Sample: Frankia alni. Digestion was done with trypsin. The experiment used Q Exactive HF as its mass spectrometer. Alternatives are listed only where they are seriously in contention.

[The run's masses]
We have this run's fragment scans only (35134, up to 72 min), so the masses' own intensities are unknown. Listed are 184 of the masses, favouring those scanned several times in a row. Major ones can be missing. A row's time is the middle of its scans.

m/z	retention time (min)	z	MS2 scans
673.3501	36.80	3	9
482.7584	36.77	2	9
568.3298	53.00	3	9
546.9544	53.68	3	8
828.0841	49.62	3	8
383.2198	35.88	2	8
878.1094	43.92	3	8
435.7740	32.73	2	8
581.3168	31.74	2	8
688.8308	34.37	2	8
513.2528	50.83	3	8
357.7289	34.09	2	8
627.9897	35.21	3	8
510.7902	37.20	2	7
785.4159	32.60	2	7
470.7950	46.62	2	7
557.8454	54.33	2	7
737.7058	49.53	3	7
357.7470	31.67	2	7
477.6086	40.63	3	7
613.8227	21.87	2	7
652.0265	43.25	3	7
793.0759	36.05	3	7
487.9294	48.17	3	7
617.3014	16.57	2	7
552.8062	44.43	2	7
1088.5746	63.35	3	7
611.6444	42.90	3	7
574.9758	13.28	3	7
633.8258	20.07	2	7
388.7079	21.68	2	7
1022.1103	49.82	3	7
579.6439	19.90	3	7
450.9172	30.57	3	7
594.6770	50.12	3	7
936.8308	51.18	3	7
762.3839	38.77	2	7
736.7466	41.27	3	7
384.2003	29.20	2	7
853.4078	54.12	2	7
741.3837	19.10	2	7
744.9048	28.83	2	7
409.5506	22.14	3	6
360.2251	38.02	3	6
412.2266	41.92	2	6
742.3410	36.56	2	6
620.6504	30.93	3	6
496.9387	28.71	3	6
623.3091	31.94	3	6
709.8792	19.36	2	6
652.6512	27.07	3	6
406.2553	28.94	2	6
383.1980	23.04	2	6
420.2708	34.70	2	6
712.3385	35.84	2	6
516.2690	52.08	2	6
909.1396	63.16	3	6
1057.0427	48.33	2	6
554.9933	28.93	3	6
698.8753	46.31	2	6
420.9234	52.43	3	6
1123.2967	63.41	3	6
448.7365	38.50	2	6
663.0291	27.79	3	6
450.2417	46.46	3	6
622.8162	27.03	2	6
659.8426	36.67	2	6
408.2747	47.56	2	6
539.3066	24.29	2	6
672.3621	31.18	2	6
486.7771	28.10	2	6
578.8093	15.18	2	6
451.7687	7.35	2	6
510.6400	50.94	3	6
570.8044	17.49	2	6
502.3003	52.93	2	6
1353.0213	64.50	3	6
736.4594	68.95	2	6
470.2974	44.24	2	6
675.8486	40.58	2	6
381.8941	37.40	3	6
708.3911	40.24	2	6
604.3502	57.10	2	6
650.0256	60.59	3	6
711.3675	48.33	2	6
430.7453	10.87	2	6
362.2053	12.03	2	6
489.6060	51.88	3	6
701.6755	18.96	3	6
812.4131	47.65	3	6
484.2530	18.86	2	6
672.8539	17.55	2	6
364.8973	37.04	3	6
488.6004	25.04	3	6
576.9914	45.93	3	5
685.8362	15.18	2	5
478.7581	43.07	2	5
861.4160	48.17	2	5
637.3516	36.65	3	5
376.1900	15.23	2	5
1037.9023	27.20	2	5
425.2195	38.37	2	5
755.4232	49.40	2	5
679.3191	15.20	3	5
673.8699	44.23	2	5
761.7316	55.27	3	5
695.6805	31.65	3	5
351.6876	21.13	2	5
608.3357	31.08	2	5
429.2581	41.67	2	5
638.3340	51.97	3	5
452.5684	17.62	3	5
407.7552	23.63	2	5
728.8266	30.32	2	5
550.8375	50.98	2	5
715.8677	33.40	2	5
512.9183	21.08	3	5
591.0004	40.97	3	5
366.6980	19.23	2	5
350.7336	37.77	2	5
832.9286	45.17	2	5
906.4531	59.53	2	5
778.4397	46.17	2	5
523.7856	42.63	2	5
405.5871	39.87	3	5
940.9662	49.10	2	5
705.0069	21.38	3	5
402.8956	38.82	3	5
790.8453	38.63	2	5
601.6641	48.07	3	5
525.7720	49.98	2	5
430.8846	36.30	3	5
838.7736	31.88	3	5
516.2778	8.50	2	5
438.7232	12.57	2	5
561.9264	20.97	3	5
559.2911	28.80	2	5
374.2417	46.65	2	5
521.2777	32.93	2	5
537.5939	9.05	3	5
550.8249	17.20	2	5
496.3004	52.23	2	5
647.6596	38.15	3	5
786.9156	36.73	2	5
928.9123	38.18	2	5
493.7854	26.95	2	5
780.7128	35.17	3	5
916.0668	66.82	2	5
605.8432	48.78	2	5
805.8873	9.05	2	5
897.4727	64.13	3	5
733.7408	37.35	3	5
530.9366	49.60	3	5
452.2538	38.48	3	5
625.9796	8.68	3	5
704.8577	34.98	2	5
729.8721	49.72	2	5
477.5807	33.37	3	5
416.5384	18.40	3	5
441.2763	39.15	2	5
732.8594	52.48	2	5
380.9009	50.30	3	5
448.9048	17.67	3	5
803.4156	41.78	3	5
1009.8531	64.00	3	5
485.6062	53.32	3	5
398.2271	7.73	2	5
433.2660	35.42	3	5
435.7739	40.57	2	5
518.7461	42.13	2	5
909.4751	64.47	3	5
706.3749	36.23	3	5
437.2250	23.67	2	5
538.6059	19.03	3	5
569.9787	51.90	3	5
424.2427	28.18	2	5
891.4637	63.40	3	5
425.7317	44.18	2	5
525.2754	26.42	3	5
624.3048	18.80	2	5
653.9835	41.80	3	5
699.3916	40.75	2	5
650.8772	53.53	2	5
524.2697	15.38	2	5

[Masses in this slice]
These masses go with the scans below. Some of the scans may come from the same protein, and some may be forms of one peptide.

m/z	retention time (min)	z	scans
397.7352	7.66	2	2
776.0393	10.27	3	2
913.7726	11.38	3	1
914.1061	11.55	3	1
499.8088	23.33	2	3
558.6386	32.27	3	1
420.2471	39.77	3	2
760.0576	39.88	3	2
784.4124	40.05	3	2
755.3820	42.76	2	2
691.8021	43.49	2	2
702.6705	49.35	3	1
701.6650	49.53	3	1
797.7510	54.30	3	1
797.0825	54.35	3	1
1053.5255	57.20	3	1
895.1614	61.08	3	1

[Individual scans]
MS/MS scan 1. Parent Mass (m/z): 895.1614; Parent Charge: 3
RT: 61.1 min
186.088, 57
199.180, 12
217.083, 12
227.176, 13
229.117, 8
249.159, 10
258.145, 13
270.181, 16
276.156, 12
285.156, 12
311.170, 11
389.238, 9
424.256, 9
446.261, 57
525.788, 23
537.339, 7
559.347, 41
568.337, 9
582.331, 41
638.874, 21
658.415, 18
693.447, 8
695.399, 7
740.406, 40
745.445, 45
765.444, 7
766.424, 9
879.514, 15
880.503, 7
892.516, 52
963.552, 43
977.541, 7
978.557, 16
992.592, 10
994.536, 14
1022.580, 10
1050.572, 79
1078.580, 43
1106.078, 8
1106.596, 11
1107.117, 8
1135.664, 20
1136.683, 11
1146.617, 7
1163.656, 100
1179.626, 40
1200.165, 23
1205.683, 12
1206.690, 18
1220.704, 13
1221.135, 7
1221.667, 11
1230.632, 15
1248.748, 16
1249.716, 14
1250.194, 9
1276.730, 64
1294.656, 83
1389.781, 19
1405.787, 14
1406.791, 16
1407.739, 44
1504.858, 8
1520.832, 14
Suggested sequence: ANVGELRPGGVIILDTDAFSVLGLEK - 99%
Ion assignments: {"b12": 1163.656, "y12": 1294.656, "b11": 1050.572, "b13": 1276.730, "b2": 186.088, "y4": 446.261, "y8": 892.516, "y7": 745.445, "y13": 1407.739, "y10": 1078.580, "y9": 963.552, "b12²⁺": 582.331, "y5": 559.347, "y11": 1179.626, "b7": 740.406, "b11²⁺": 525.788, "y23²⁺": 1200.165, "b13²⁺": 638.874, "a12": 1135.664, "y6": 658.415, "int GVI": 270.181, "a13": 1248.748, "y14": 1520.832, "y2-H2O": 258.145, "int II": 227.176, "y2": 276.156, "b3": 285.156, "int II-CO": 199.180, "int DT": 217.083, "int PGGV": 311.170, "a11": 1022.580, "int PGGVI": 424.256, "y3": 389.238, "b15": 1504.858, "int LD": 229.117, "int PGGVII": 537.339}

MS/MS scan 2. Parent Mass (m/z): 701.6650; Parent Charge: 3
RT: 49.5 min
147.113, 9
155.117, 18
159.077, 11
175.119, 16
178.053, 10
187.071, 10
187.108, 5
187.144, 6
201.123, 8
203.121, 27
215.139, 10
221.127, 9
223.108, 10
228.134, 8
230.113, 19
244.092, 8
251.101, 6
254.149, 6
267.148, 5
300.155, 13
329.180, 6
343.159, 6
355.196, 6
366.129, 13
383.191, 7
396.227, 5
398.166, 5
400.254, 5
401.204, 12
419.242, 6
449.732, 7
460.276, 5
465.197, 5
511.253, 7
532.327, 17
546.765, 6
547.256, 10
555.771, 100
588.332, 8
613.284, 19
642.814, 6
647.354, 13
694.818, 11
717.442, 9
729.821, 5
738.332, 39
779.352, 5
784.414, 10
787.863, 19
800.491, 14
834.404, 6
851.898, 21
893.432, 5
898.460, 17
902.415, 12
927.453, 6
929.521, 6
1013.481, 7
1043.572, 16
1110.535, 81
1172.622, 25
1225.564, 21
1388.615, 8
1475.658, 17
Suggested sequence: ADLTGAVSYDPDNHDLMIR - 99%
Ion assignments: {"y9²⁺": 555.771, "y9": 1110.535, "y12²⁺": 738.332, "y15²⁺": 851.898, "y10": 1225.564, "y10²⁺": 613.284, "y13²⁺": 787.863, "int TGA": 230.113, "y4": 532.327, "y7": 898.460, "y12": 1475.658, "y1": 175.119, "b3": 300.155, "int SYD": 366.129, "y5": 647.354, "b4": 401.204, "y16²⁺": 902.415, "a2": 159.077, "y11²⁺": 694.818, "int LT": 215.139, "y6": 784.414, "int SY-CO": 223.108, "b2": 187.071, "y9-NH3²⁺": 547.256, "int GAV": 228.134, "y11": 1388.615, "y7²⁺": 449.732, "b4-H2O": 383.191, "b6-H2O": 511.253, "y8": 1013.481, "int LT-CO": 187.144, "y3": 419.242, "int SY": 251.101, "y9-H2O²⁺": 546.765, "int TGAV": 329.180, "y13-NH3²⁺": 779.352, "int VSYD": 465.197, "y12-NH3²⁺": 729.821, "int VS": 187.108}

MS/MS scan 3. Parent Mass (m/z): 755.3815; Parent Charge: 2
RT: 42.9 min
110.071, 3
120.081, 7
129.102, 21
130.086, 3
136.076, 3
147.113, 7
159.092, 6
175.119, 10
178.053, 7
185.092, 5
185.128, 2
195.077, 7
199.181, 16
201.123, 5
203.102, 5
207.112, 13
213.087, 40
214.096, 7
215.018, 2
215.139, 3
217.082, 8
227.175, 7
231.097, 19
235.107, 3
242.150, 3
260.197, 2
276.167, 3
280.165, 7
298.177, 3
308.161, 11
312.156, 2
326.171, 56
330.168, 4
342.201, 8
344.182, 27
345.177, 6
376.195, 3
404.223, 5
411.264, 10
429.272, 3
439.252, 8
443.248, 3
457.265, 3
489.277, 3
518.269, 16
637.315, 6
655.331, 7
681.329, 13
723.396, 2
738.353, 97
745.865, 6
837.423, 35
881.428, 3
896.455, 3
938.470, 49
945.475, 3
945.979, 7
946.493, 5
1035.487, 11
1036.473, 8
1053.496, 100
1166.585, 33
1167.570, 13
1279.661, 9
Suggested sequence: ETLIDTVGYNQTR - 99%
Ion assignments: {"y9": 1053.496, "y6": 738.353, "b3-H2O": 326.171, "y8": 938.470, "b2-H2O": 213.087, "y7": 837.423, "y10": 1166.585, "b3": 344.182, "b2": 231.097, "int LI-CO": 199.181, "y4": 518.269, "y5": 681.329, "y9-H2O": 1035.487, "y1": 175.119, "y11": 1279.661, "int LID": 342.201, "b4-H2O": 439.252, "y9-NH3": 1036.473, "int DT": 217.082, "b6-H2O": 655.331, "int LI": 227.175, "y3": 404.223, "int TV": 201.123, "a2": 203.102, "int IDT": 330.168, "a4": 429.272, "immonium Y": 136.076, "int TL": 215.139, "y2": 276.167, "b4": 457.265, "int TLID": 443.248, "int IDT-H2O": 312.156}

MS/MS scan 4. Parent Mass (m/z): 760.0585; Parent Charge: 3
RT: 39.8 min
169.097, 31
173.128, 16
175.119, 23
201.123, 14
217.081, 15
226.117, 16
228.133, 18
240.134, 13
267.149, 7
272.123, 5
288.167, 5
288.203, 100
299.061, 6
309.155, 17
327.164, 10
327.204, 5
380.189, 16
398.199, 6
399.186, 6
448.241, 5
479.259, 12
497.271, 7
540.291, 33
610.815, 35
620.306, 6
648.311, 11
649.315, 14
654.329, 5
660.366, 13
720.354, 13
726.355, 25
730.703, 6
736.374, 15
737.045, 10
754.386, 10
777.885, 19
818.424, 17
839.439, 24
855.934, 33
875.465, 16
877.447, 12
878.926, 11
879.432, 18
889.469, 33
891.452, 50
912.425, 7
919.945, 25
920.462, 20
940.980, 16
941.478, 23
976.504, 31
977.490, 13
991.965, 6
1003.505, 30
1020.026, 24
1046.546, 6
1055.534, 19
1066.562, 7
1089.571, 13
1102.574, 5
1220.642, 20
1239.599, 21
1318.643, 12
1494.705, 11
Suggested sequence: APAGTVAGVSSYQLHIADHDIR - 99%
Ion assignments: {"y2": 288.203, "y16²⁺": 891.452, "y4": 540.291, "y15²⁺": 855.934, "b2": 169.097, "y8": 976.504, "y6": 726.355, "y19²⁺": 1020.026, "y7": 839.439, "y17²⁺ M+1": 941.478, "y1": 175.119, "y13²⁺": 777.885, "y20²⁺": 1055.534, "int VAG": 228.133, "y14-H2O²⁺": 818.424, "int PAG": 226.117, "y17²⁺": 940.980, "int TV-CO": 173.128, "b5-H2O": 380.189, "y21³⁺": 736.374, "int TV": 201.123, "b3": 240.134, "y9": 1089.571, "b6-H2O": 479.259, "precursor-NH3³⁺": 754.386, "int PAGT": 327.164, "b6": 497.271, "y20-H2O²⁺": 1046.546, "b5": 398.199, "int VAGV": 327.204}

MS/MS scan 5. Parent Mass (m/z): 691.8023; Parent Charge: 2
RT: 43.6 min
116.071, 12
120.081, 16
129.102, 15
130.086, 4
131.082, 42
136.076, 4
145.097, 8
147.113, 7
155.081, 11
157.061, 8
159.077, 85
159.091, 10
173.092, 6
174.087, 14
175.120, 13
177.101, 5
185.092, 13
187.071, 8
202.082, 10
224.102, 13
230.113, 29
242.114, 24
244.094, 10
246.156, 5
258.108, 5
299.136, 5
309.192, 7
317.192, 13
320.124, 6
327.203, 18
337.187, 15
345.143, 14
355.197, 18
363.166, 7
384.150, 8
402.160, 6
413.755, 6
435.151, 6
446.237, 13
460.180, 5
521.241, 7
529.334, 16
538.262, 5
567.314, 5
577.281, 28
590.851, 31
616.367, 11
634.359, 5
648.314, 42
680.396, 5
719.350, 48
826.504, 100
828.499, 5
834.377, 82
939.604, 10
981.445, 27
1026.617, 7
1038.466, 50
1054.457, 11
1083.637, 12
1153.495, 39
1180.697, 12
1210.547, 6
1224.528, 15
Suggested sequence: SAADGFDAAMEAAR - 99%
Ion assignments: {"b2": 159.077, "y8": 834.377, "y10": 1038.466, "y7": 719.350, "a2": 131.082, "y6": 648.314, "y11": 1153.495, "b3": 230.113, "y5": 577.281, "y9": 981.445, "immonium F": 120.081, "y12": 1224.528, "b4": 345.143, "y4": 446.237, "y3": 317.192, "y1": 175.120, "int ADG": 244.094, "b5-H2O": 384.150, "int AD": 187.071, "int DGF": 320.124, "b5": 402.160, "int DGFD": 435.151, "y2": 246.156, "int AAD": 258.108}

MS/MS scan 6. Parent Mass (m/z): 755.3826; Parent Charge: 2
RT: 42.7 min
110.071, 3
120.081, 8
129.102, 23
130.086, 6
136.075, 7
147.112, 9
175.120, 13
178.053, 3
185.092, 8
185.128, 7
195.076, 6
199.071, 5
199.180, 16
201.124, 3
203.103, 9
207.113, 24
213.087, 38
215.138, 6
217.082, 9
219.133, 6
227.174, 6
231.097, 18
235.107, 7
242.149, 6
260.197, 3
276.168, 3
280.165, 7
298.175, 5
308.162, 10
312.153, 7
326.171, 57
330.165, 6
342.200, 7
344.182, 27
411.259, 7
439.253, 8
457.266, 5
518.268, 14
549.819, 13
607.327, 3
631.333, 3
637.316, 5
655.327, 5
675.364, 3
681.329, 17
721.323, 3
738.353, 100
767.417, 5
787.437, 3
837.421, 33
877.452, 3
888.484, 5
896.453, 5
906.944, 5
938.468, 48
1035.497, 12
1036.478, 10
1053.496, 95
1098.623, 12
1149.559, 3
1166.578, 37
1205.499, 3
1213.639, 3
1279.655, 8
Same precursor as scan 3 and at about the same time. The peaks in common include that scan's y4, y5, y6, y7, y8, y9, y10 and y11.
Suggested sequence: ETLIDTVGYNQTR - 99%
Ion assignments: {"y6": 738.353, "y9": 1053.496, "b3-H2O": 326.171, "y8": 938.468, "b2-H2O": 213.087, "y10": 1166.578, "y7": 837.421, "b3": 344.182, "b2": 231.097, "y5": 681.329, "int LI-CO": 199.180, "y4": 518.268, "y1": 175.120, "y9-NH3": 1036.478, "int DT": 217.082, "a2": 203.103, "y11": 1279.655, "b4-H2O": 439.253, "immonium Y": 136.075, "int LID": 342.200, "int IDT-H2O": 312.153, "int LI": 227.174, "int TL": 215.138, "int IDT": 330.165, "b4": 457.266, "b6-H2O": 655.327, "int DT-H2O": 199.071, "y2": 276.168, "y10-NH3": 1149.559, "int TV": 201.124, "y6-NH3": 721.323, "y11-H2O²⁺": 631.333}

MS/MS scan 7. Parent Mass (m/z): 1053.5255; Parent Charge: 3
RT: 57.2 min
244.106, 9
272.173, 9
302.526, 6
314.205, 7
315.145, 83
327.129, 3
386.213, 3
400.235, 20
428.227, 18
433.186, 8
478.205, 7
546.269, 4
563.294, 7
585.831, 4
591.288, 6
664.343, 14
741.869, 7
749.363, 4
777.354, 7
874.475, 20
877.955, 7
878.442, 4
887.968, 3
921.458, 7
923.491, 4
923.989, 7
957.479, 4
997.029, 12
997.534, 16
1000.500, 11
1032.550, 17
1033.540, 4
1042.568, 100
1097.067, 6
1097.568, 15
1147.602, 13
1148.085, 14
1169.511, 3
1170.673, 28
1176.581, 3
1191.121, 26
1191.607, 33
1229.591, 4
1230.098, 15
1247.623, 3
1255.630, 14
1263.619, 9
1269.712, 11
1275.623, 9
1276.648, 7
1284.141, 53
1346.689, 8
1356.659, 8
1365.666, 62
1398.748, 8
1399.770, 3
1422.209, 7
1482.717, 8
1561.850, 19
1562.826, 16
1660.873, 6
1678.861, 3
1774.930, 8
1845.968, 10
Suggested sequence: AGWIYGESTEAFANVYEVKPAPLPAGTYR as its M+1 isotope - 99%
Ion assignments: {"y10": 1042.568, "b3": 315.145, "y25²⁺": 1365.666, "y24²⁺": 1284.141, "y11": 1170.673, "y22²⁺": 1191.121, "a4": 400.235, "y8": 874.475, "y14": 1561.850, "b4": 428.227, "y19²⁺": 1032.550, "y18²⁺ M+1": 997.534, "y20²⁺ M+1": 1097.568, "y6": 664.343, "y23²⁺": 1255.630, "y21²⁺": 1147.602, "y18²⁺": 997.029, "y12": 1269.712, "y17": 1845.968, "y24-NH3²⁺": 1275.623, "int GW": 244.106, "y16": 1774.930, "y13": 1398.748, "y25-H2O²⁺": 1356.659, "y17²⁺ M+1": 923.989, "a5": 563.294, "b7": 777.354, "y26²⁺": 1422.209, "y15": 1660.873, "b5": 591.288, "y20²⁺": 1097.067, "a7": 749.363, "y17²⁺": 923.491, "y11²⁺": 585.831, "b23²⁺": 1247.623, "y16²⁺": 887.968}

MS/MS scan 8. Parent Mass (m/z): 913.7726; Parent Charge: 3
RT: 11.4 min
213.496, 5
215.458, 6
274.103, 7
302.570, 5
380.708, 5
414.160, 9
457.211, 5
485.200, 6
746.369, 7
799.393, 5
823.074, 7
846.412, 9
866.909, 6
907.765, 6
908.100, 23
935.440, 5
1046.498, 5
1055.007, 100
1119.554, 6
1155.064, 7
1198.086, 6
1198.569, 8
Suggested sequence: SDAASAKPAAHTGTPTGTQNDATREAGR - 90%
Ion assignments: {"y21²⁺": 1055.007, "precursor-NH3³⁺": 908.100, "b5-H2O": 414.160, "b3": 274.103, "y17²⁺": 866.909, "y24²⁺": 1198.086, "precursor-H2O³⁺": 907.765, "b6-H2O": 485.200, "b9": 799.393, "y21-NH3²⁺": 1046.498, "y18²⁺": 935.440, "y7²⁺": 380.708}

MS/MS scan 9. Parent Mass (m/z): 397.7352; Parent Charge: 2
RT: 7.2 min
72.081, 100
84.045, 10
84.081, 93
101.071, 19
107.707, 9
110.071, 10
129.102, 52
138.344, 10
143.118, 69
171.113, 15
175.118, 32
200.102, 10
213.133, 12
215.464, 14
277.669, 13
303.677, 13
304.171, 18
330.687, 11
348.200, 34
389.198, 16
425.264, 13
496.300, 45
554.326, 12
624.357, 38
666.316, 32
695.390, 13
Suggested sequence: VAQAHLR - 90%
Ion assignments: {"immonium V": 72.081, "a2": 143.118, "y4": 496.300, "y5": 624.357, "y6²⁺": 348.200, "y1": 175.118, "immonium Q": 101.071, "y5-NH3²⁺": 304.171, "b2": 171.113, "y3": 425.264, "y6": 695.390, "int AQ": 200.102, "immonium H": 110.071, "immonium Q-NH3": 84.045}

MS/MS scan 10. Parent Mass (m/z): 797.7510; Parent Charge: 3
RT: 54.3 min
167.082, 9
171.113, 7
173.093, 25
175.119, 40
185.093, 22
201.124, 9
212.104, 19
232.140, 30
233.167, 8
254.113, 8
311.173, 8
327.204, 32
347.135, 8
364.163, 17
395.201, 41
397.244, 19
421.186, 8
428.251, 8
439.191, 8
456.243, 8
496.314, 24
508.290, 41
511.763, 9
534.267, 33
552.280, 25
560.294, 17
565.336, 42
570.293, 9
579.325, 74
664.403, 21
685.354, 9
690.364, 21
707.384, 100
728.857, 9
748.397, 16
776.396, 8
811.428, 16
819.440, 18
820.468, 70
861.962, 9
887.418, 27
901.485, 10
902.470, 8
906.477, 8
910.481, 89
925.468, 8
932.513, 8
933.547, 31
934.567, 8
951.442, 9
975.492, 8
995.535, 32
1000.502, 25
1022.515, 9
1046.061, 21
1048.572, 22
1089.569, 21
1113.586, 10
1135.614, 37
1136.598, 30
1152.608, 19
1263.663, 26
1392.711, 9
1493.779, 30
Suggested sequence: GGPSTGLPTKTEQSDLLQALYGR as its M+2 isotope - 99%
Ion assignments: {"y6": 707.384, "y16²⁺": 910.481, "y5": 579.325, "y7": 820.468, "y4": 508.290, "y3": 395.201, "y1": 175.119, "y10": 1135.614, "int PTK": 327.204, "y18²⁺": 995.535, "y8": 933.547, "y13": 1493.779, "y2": 232.140, "y11": 1263.663, "b7-H2O": 552.280, "y9": 1048.572, "int PS": 185.093, "y19²⁺": 1046.061, "y6-NH3": 690.364, "y20²⁺": 1089.569, "b3": 212.104, "y14²⁺": 811.428, "y16-H2O²⁺": 901.485, "y12": 1392.711, "b15²⁺": 728.857, "y15²⁺": 861.962, "b7": 570.293, "int PS-H2O": 167.082, "int PTKTEQ": 685.354, "int PTKT": 428.251, "int PSTGL": 456.243, "b6-H2O": 439.191, "b16-H2O²⁺": 776.396, "int GL": 171.113}

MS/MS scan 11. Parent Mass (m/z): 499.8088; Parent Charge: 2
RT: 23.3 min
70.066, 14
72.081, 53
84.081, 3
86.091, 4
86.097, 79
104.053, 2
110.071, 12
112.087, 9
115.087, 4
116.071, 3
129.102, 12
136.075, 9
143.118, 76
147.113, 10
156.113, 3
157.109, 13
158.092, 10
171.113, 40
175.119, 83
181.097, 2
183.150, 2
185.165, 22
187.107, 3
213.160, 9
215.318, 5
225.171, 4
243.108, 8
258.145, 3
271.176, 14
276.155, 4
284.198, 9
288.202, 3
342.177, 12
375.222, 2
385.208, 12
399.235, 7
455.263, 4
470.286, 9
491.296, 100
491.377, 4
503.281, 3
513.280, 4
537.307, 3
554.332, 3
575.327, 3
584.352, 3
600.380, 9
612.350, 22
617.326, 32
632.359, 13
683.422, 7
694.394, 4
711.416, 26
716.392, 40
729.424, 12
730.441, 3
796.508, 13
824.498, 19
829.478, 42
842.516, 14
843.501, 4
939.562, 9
Suggested sequence: RLENVVIR - 95%
Ion assignments: {"precursor-NH3²⁺": 491.296, "y1": 175.119, "immonium L/I": 86.097, "immonium V": 72.081, "b6": 711.416, "b5": 612.350, "int VI-CO": 185.165, "b7": 824.498, "y2-NH3": 271.176, "y7": 842.516, "a7": 796.508, "y1-H2O": 157.109, "y6": 729.424, "y1-NH3": 158.092, "y5": 600.380, "int VI": 213.160, "immonium R-NH3": 112.087, "b3": 399.235, "a6": 683.422, "b4": 513.280, "b6-NH3": 694.394, "a5": 584.352, "y2": 288.202}

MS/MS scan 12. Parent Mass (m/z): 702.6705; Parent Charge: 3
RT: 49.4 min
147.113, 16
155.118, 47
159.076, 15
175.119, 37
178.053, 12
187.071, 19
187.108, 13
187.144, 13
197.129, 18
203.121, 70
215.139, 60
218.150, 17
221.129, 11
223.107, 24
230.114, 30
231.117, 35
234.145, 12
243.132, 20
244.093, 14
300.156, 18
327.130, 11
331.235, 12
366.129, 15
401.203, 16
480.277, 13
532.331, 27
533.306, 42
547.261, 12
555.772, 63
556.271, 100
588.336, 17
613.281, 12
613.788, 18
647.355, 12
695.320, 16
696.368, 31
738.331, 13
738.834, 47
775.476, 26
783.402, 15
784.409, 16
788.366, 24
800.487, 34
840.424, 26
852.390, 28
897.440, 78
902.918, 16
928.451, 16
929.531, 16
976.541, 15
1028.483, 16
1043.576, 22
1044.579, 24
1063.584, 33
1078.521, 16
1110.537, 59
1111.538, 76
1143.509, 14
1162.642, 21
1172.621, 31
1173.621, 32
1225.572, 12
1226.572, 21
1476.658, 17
Suggested sequence: ADLTGAVSYDPDNHDLMIR as its M+3 isotope - 75% / ADLTGAVSYDPDN[Deamidated]HDLMIR as its M+2 isotope - 20%
Deamidation and a 13C precursor both add about 1 Da.
Ion assignments for the first candidate: {"y9²⁺ M+1": 556.271, "y9 M+1": 1111.538, "y9²⁺": 555.772, "y9": 1110.537, "y12²⁺ M+1": 738.834, "y1": 175.119, "y4": 532.331, "y10 M+1": 1226.572, "b2": 187.071, "b3": 300.156, "y10²⁺ M+1": 613.788, "b4": 401.203, "y6": 784.409, "a2": 159.076, "y12²⁺": 738.331, "y10": 1225.572, "y9-NH3²⁺": 547.261, "y5": 647.355, "y10²⁺": 613.281}

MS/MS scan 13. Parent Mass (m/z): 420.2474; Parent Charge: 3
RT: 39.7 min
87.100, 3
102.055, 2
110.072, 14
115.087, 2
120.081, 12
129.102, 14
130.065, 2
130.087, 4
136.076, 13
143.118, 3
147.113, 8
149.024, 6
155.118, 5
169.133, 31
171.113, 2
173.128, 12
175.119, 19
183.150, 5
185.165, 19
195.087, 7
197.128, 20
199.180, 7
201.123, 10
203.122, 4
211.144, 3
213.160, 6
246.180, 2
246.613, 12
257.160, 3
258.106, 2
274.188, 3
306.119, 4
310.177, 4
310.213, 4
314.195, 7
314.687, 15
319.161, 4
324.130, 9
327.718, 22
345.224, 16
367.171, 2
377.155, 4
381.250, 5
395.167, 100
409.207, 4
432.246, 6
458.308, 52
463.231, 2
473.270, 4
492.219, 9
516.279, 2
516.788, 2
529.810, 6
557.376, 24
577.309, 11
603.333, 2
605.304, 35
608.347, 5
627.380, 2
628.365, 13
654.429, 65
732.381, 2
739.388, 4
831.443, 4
Suggested sequence: HGEAPLPVLAVR - 99%
Ion assignments: {"b4": 395.167, "y6": 654.429, "y4": 458.308, "b6": 605.304, "int PV-CO": 169.133, "y5": 557.376, "y6²⁺": 327.718, "int PV": 197.128, "y1": 175.119, "int VL-CO": 185.165, "y3": 345.224, "immonium H": 110.072, "b5²⁺": 246.613, "a6": 577.309, "b3": 324.130, "b5": 492.219, "b2": 195.087, "int VL": 213.160, "int PL-CO": 183.150, "int PVLA": 381.250, "b4-H2O": 377.155, "b3-H2O": 306.119, "int LPV": 310.213, "int AV-CO": 143.118, "y2": 274.188, "int PL": 211.144, "y2-NH3": 257.160, "int AV": 171.113, "int GEA": 258.106, "immonium E": 102.055, "a4": 367.171}

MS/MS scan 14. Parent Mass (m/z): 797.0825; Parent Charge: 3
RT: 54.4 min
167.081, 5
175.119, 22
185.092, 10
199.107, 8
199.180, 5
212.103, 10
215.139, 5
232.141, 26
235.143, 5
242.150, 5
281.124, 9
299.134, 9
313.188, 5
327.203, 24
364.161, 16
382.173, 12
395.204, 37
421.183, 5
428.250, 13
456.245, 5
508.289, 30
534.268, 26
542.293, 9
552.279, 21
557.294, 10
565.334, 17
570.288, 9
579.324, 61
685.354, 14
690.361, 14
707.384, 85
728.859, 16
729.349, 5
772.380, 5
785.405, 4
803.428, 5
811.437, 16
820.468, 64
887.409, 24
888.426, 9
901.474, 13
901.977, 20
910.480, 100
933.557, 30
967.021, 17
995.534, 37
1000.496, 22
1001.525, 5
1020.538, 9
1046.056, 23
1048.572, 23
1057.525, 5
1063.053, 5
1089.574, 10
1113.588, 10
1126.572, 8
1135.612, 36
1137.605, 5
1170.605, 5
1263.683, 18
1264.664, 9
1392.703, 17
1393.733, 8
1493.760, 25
Suggested sequence: GGPSTGLPTKTEQSDLLQALYGR - 99%
Ion assignments: {"y16²⁺": 910.480, "y6": 707.384, "y7": 820.468, "y5": 579.324, "y18²⁺": 995.534, "y3": 395.204, "y10": 1135.612, "y8": 933.557, "y4": 508.289, "y2": 232.141, "y13": 1493.760, "int PTK": 327.203, "y19²⁺": 1046.056, "y9": 1048.572, "y1": 175.119, "b7-H2O": 552.279, "y16-NH3²⁺": 901.977, "y11": 1263.683, "y17²⁺": 967.021, "y12": 1392.703, "y14²⁺": 811.437, "b15²⁺": 728.859, "int PTKTEQ": 685.354, "y6-NH3": 690.361, "y16-H2O²⁺": 901.474, "int PTKT": 428.250, "b5-H2O": 382.173, "int PTKTE": 557.294, "b3": 212.103, "int PS": 185.092, "y20²⁺": 1089.574, "b4": 299.134, "b7": 570.288, "b4-H2O": 281.124, "a7": 542.293, "b12": 1126.572, "int PT": 199.107, "int PSTGL": 456.245, "int LQA": 313.188, "int LQ": 242.150, "int PS-H2O": 167.081}

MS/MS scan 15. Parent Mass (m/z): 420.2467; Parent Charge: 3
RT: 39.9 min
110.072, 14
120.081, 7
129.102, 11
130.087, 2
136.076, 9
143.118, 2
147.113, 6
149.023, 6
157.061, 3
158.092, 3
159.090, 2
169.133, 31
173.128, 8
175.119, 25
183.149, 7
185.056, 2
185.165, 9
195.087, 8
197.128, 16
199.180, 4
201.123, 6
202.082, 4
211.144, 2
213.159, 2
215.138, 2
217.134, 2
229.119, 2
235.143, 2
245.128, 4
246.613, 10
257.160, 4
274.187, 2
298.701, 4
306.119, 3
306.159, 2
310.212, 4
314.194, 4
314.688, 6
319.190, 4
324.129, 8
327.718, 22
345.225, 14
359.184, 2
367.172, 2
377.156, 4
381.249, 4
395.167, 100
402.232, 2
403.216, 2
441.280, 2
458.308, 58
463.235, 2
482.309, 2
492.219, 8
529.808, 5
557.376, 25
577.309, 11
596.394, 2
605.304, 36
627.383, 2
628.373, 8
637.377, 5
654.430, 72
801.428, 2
The same precursor as scan 13 and at about the same time. The peaks in common include scan 13's b6, y1, y2, y3, y4, y5, y6 and y6²⁺.
Suggested sequence: HGEAPLPVLAVR - 99%
Ion assignments: {"b4": 395.167, "y6": 654.430, "y4": 458.308, "b6": 605.304, "int PV-CO": 169.133, "y5": 557.376, "y1": 175.119, "y6²⁺": 327.718, "int PV": 197.128, "immonium H": 110.072, "y3": 345.225, "a6": 577.309, "b5²⁺": 246.613, "int VL-CO": 185.165, "b2": 195.087, "b5": 492.219, "b3": 324.129, "int PL-CO": 183.149, "int PVLA": 381.249, "b4-H2O": 377.156, "y2-NH3": 257.160, "int LPV": 310.212, "y1-NH3": 158.092, "b3-H2O": 306.119, "y2": 274.187, "y4-NH3": 441.280, "int VL": 213.159, "int PL": 211.144, "a4": 367.172, "b8": 801.428}

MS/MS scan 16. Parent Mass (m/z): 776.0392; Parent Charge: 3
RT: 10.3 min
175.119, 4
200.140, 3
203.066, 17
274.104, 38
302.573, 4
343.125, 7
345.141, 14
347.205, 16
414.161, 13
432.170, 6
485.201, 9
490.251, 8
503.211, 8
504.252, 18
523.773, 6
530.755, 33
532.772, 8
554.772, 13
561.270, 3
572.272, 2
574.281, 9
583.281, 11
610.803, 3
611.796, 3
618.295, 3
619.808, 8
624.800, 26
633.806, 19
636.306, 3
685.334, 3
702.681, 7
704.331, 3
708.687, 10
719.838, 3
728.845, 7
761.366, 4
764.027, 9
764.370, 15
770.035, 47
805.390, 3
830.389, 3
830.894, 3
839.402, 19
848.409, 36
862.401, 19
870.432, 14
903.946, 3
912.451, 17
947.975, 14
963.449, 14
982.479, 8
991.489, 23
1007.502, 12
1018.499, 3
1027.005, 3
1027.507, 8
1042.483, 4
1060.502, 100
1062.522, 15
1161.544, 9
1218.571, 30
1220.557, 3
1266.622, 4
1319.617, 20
Relative to scan 8, the neutral mass is about 413.20 Da lighter. Shared peaks include scan 8's b3. Moved by the same mass, divided by the ion's charge: scan 8's y18²⁺ to 728.845 (y14²⁺ here), y21²⁺ to 848.409 (y17²⁺ here), y24²⁺ to 991.489 (y20²⁺ here).
Suggested sequence: SDAASAKPAAHTGTPTGTQNDATR - 99%
Ion assignments: {"y10": 1060.502, "precursor-H2O³⁺": 770.035, "b3": 274.104, "y17²⁺": 848.409, "y10²⁺": 530.755, "y12": 1218.571, "b14-H2O²⁺": 624.800, "y20²⁺": 991.489, "y13": 1319.617, "y8": 862.401, "y17-H2O²⁺": 839.402, "b14²⁺": 633.806, "b11²⁺": 504.252, "y18²⁺": 912.451, "b2": 203.066, "y3": 347.205, "y15²⁺": 764.370, "y22²⁺": 1062.522, "y9": 963.449, "b4": 345.141, "b10": 870.432, "y19²⁺": 947.975, "b5-H2O": 414.161, "b12²⁺": 554.772, "b11": 1007.502, "b13²⁺": 583.281, "y22³⁺": 708.687, "b13-H2O²⁺": 574.281, "y11": 1161.544, "b6-H2O": 485.201, "y20-H2O²⁺": 982.479, "b6": 503.211, "y14²⁺": 728.845, "b5": 432.170, "b14": 1266.622, "b17²⁺": 761.366, "y10-H2O": 1042.483, "y1": 175.119, "y6": 704.331, "y21²⁺": 1027.005, "int AK": 200.140, "y14-H2O²⁺": 719.838, "y18-NH3²⁺": 903.946, "y7": 805.390, "y21-NH3²⁺": 1018.499, "y11-H2O²⁺": 572.272}

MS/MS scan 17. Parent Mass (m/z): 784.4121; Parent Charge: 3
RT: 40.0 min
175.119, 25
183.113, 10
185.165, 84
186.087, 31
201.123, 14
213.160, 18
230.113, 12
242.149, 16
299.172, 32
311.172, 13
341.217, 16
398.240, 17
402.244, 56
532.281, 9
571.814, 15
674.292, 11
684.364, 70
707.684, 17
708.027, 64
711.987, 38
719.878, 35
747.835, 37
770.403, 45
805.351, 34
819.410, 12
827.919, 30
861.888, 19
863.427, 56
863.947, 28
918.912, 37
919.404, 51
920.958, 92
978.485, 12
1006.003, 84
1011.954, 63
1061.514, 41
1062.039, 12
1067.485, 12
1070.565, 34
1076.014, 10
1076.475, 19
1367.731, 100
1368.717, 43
Suggested sequence: VIQGIDADTAPEAGTKPLGDVGAR - 90%
Ion assignments: {"y14": 1367.731, "y19²⁺": 920.958, "a2": 185.165, "y21²⁺": 1006.003, "y14²⁺": 684.364, "y18²⁺": 863.427, "y4": 402.244, "y16²⁺": 770.403, "y22-NH3²⁺": 1061.514, "y15²⁺": 719.878, "int IQG": 299.172, "int QG": 186.087, "y17²⁺": 827.919, "y1": 175.119, "b2": 213.160, "b4": 398.240, "b3": 341.217, "int IQ": 242.149, "int AGT": 230.113, "y17-NH3²⁺": 819.410}

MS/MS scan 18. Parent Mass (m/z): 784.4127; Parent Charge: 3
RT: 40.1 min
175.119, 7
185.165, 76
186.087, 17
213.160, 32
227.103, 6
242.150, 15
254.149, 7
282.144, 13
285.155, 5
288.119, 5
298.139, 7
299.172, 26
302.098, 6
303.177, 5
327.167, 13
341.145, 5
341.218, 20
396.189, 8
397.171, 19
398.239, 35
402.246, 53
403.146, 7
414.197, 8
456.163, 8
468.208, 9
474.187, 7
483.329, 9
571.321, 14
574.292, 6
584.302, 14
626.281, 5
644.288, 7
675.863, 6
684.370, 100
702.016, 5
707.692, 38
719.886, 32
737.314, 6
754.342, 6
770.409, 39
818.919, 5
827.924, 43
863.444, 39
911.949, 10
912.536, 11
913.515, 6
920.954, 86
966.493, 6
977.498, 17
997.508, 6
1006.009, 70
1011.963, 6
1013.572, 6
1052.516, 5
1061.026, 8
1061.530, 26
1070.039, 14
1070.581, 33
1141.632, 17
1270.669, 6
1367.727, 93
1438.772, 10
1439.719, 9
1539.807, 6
The same precursor as scan 17 and at about the same time. The peaks in common include that scan's y14, y14²⁺, y15²⁺, y16²⁺, y17²⁺, y18²⁺, y19²⁺ and y21²⁺.
Suggested sequence: VIQGIDADTAPEAGTKPLGDVGAR - 99%
Ion assignments: {"y14²⁺": 684.370, "y14": 1367.727, "y19²⁺": 920.954, "a2": 185.165, "y21²⁺": 1006.009, "y4": 402.246, "y17²⁺": 827.924, "y18²⁺": 863.444, "y16²⁺": 770.409, "b4": 398.239, "b2": 213.160, "y15²⁺": 719.886, "y22-NH3²⁺": 1061.530, "int IQG": 299.172, "b3": 341.218, "int QG": 186.087, "y12": 1141.632, "y20²⁺": 977.498, "int IQ": 242.150, "int PEAGTK": 584.302, "y12²⁺": 571.321, "y22²⁺": 1070.039, "y15": 1438.772, "y19-H2O²⁺": 911.949, "int QGID": 414.197, "y22-H2O²⁺": 1061.026, "int APE": 298.139, "y1": 175.119, "int DADT": 403.146, "y10": 1013.572, "y6": 574.292, "b10-H2O": 966.493, "int DAD": 302.098, "int PE": 227.103, "y13": 1270.669, "y16": 1539.807, "y3": 303.177, "y17-H2O²⁺": 818.919, "int ADT": 288.119}

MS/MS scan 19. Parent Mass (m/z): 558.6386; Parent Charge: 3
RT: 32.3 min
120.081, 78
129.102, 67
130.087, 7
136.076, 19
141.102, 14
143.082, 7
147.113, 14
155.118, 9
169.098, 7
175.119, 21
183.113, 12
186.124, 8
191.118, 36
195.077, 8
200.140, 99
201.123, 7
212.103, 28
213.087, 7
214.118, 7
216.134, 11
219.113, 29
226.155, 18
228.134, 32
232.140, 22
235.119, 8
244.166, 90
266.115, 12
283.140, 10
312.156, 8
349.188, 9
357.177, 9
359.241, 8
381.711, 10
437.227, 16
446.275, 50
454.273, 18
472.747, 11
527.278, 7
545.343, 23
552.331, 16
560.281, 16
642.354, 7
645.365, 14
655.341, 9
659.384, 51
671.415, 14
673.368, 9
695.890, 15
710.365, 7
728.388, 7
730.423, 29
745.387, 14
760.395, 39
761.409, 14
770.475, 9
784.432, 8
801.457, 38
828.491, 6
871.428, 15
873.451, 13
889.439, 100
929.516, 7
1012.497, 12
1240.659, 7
Suggested sequence: FASKPDVQAANVSALR - 99%
Ion assignments: {"immonium F": 120.081, "y6": 659.384, "y4": 446.275, "y8": 801.457, "a2": 191.118, "b2": 219.113, "y7": 730.423, "y5": 545.343, "y1": 175.119, "b8²⁺": 437.227, "b7": 745.387, "b8": 873.451, "b9²⁺": 472.747, "int PDV": 312.156, "y3": 359.241, "y8-NH3": 784.432, "y6-NH3": 642.354, "y12": 1240.659, "y9": 929.516}

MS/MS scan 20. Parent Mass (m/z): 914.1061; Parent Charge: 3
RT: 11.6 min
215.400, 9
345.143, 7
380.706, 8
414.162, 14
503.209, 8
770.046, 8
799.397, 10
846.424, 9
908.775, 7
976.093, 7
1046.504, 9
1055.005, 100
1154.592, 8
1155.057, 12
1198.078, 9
Suggested sequence: SDAASAKPAAHTGTPTGTQNDATREAGR as its M+1 isotope - 60%
Ion assignments: {"y21²⁺": 1055.005, "b5-H2O": 414.162, "b9": 799.397, "y24²⁺": 1198.078, "y26³⁺": 846.424, "y21-NH3²⁺": 1046.504, "b6": 503.209, "y7²⁺": 380.706, "y23²⁺": 1154.592, "b4": 345.143}

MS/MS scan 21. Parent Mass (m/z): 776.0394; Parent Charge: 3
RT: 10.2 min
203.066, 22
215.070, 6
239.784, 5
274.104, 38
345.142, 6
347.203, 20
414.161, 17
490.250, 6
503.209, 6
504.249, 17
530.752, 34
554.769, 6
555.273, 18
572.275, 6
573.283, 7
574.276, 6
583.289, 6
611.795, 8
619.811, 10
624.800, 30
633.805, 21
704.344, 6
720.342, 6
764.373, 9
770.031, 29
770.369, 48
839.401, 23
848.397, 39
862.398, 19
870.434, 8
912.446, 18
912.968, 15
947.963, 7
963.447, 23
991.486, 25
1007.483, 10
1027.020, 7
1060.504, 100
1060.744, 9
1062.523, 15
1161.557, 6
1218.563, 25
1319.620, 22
The same precursor as scan 16 and at about the same time. Recurring here: that scan's y13, y15²⁺, y17²⁺, y18²⁺, y19²⁺, y20²⁺, y21²⁺ and y22²⁺.
Suggested sequence: SDAASAKPAAHTGTPTGTQNDATR - 99%
Ion assignments: {"y10": 1060.504, "precursor-NH3³⁺": 770.369, "y17²⁺": 848.397, "b3": 274.104, "y10²⁺": 530.752, "b14-H2O²⁺": 624.800, "precursor-H2O³⁺": 770.031, "y20²⁺": 991.486, "y12": 1218.563, "y17-H2O²⁺": 839.401, "y9": 963.447, "b2": 203.066, "y13": 1319.620, "b14²⁺": 633.805, "y3": 347.203, "y8": 862.398, "y18²⁺": 912.446, "b5-H2O": 414.161, "b11²⁺": 504.249, "y22²⁺": 1062.523, "b11": 1007.483, "y15²⁺": 764.373, "b10": 870.434, "y19²⁺": 947.963, "y21²⁺": 1027.020, "b12²⁺": 554.769, "y11": 1161.557, "b13-H2O²⁺": 574.276, "y6": 704.344, "b13²⁺": 583.289, "b4": 345.142, "y11-H2O²⁺": 572.275, "y14-NH3²⁺": 720.342, "b6": 503.209}

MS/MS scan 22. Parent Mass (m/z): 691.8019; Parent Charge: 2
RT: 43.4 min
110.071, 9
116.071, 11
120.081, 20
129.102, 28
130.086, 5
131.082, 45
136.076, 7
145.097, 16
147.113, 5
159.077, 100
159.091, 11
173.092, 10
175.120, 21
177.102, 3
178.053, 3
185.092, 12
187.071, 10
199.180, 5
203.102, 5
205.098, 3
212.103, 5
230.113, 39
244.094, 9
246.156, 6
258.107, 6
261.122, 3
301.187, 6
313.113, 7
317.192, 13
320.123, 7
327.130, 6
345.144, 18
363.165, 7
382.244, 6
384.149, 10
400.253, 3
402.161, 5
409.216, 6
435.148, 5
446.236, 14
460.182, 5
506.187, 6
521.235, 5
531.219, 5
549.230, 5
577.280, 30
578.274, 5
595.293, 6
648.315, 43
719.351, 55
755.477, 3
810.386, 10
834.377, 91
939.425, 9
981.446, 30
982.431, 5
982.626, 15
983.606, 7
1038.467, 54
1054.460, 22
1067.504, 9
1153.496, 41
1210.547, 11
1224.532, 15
The same precursor as scan 5 and at about the same time. The peaks in common include that scan's y5, y6, y7, y8, y9, y10, y11 and y12.
Suggested sequence: SAADGFDAAMEAAR - 99%
Ion assignments: {"b2": 159.077, "y8": 834.377, "y7": 719.351, "y10": 1038.467, "a2": 131.082, "y6": 648.315, "y11": 1153.496, "b3": 230.113, "y5": 577.280, "y9": 981.446, "y1": 175.120, "immonium F": 120.081, "b4": 345.144, "y12": 1224.532, "y4": 446.236, "y3": 317.192, "int AD": 187.071, "b5-H2O": 384.149, "int ADG": 244.094, "int DGF": 320.123, "y2": 246.156, "int AAD": 258.107, "b4-H2O": 327.130, "b6-H2O": 531.219, "b3-H2O": 212.103, "b6": 549.230, "a6": 521.235, "b5": 402.161, "int DGFD": 435.148, "int GF": 205.098, "int GF-CO": 177.102}

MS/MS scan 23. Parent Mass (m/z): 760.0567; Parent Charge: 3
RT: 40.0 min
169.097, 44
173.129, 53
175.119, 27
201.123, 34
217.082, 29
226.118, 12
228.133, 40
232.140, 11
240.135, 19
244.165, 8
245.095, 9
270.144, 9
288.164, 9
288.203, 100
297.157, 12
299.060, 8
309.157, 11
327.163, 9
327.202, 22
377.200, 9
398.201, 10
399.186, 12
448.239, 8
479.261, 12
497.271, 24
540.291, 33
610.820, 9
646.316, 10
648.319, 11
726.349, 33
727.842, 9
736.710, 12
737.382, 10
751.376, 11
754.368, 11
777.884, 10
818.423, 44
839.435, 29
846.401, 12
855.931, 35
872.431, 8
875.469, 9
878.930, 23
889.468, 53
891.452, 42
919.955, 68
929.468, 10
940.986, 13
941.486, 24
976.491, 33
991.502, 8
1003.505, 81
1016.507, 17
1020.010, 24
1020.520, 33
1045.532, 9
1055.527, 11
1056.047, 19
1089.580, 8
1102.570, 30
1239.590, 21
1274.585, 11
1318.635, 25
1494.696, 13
Same precursor as scan 4 and at about the same time. Shared peaks include scan 4's y8, y9, y13²⁺, y15²⁺, y16²⁺, y17²⁺, y19²⁺ and y20²⁺.
Suggested sequence: APAGTVAGVSSYQLHIADHDIR - 99%
Ion assignments: {"y2": 288.203, "int TV-CO": 173.129, "b2": 169.097, "y14-H2O²⁺": 818.423, "y16²⁺": 891.452, "int VAG": 228.133, "y15²⁺": 855.931, "int TV": 201.123, "y4": 540.291, "y8": 976.491, "y19²⁺ M+1": 1020.520, "y6": 726.349, "y7": 839.435, "y1": 175.119, "b6": 497.271, "y17²⁺ M+1": 941.486, "y19²⁺": 1020.010, "int VAGV": 327.202, "b3": 240.135, "y17²⁺": 940.986, "b6-H2O": 479.261, "b4": 297.157, "int PAG": 226.118, "precursor-NH3³⁺": 754.368, "y20²⁺": 1055.527, "b5": 398.201, "y13²⁺": 777.884, "b19-H2O²⁺": 929.468, "y9": 1089.580, "y18²⁺": 991.502}

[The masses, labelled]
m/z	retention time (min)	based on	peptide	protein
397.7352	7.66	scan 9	VAQAHLR	Ferredoxin oxidoreductase alpha subunit (Q0RAW8)
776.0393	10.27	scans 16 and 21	SDAASAKPAAHTGTPTGTQNDATR	Ferredoxin oxidoreductase alpha subunit (Q0RAW8)
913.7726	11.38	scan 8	SDAASAKPAAHTGTPTGTQNDATREAGR	Ferredoxin oxidoreductase alpha subunit (Q0RAW8)
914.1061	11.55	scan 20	SDAASAKPAAHTGTPTGTQNDATREAGR as its M+1 isotope (uncertain)	Ferredoxin oxidoreductase alpha subunit (Q0RAW8), if the peptide is right
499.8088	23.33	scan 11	RLENVVIR	Ferredoxin oxidoreductase alpha subunit (Q0RAW8)
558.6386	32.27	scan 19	FASKPDVQAANVSALR	Ferredoxin oxidoreductase alpha subunit (Q0RAW8)
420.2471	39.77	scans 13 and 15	HGEAPLPVLAVR	Ferredoxin oxidoreductase alpha subunit (Q0RAW8)
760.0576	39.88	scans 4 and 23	APAGTVAGVSSYQLHIADHDIR	Ferredoxin oxidoreductase alpha subunit (Q0RAW8)
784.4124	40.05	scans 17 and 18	VIQGIDADTAPEAGTKPLGDVGAR	Ferredoxin oxidoreductase alpha subunit (Q0RAW8)
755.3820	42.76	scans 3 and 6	ETLIDTVGYNQTR	Ferredoxin oxidoreductase alpha subunit (Q0RAW8)
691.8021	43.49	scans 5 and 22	SAADGFDAAMEAAR	Ferredoxin oxidoreductase alpha subunit (Q0RAW8)
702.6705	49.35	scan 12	ADLTGAVSYDPDNHDLMIR as its M+3 isotope (uncertain)	Ferredoxin oxidoreductase alpha subunit (Q0RAW8)
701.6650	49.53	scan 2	ADLTGAVSYDPDNHDLMIR	Ferredoxin oxidoreductase alpha subunit (Q0RAW8)
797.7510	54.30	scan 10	GGPSTGLPTKTEQSDLLQALYGR as its M+2 isotope	Ferredoxin oxidoreductase alpha subunit (Q0RAW8)
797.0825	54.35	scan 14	GGPSTGLPTKTEQSDLLQALYGR	Ferredoxin oxidoreductase alpha subunit (Q0RAW8)
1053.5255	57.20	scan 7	AGWIYGESTEAFANVYEVKPAPLPAGTYR as its M+1 isotope	Ferredoxin oxidoreductase alpha subunit (Q0RAW8)
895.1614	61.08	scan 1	ANVGELRPGGVIILDTDAFSVLGLEK	Ferredoxin oxidoreductase alpha subunit (Q0RAW8)

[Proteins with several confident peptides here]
- Scans 1, 2, 3, 4, 5, 6, 7, 8, 9, 10, 11, 12, 13, 14, 15, 16, 17, 18, 19, 21, 22 and 23: 14 peptides of Ferredoxin oxidoreductase alpha subunit (FRAAL6799, Q0RAW8). These scans cover residues 10-17, 56-77, 96-121, 193-237, 344-392, 478-496, 551-557, 593-605, 621-644 and 649-676 of its 676 residues. Scan 20 may belong here too.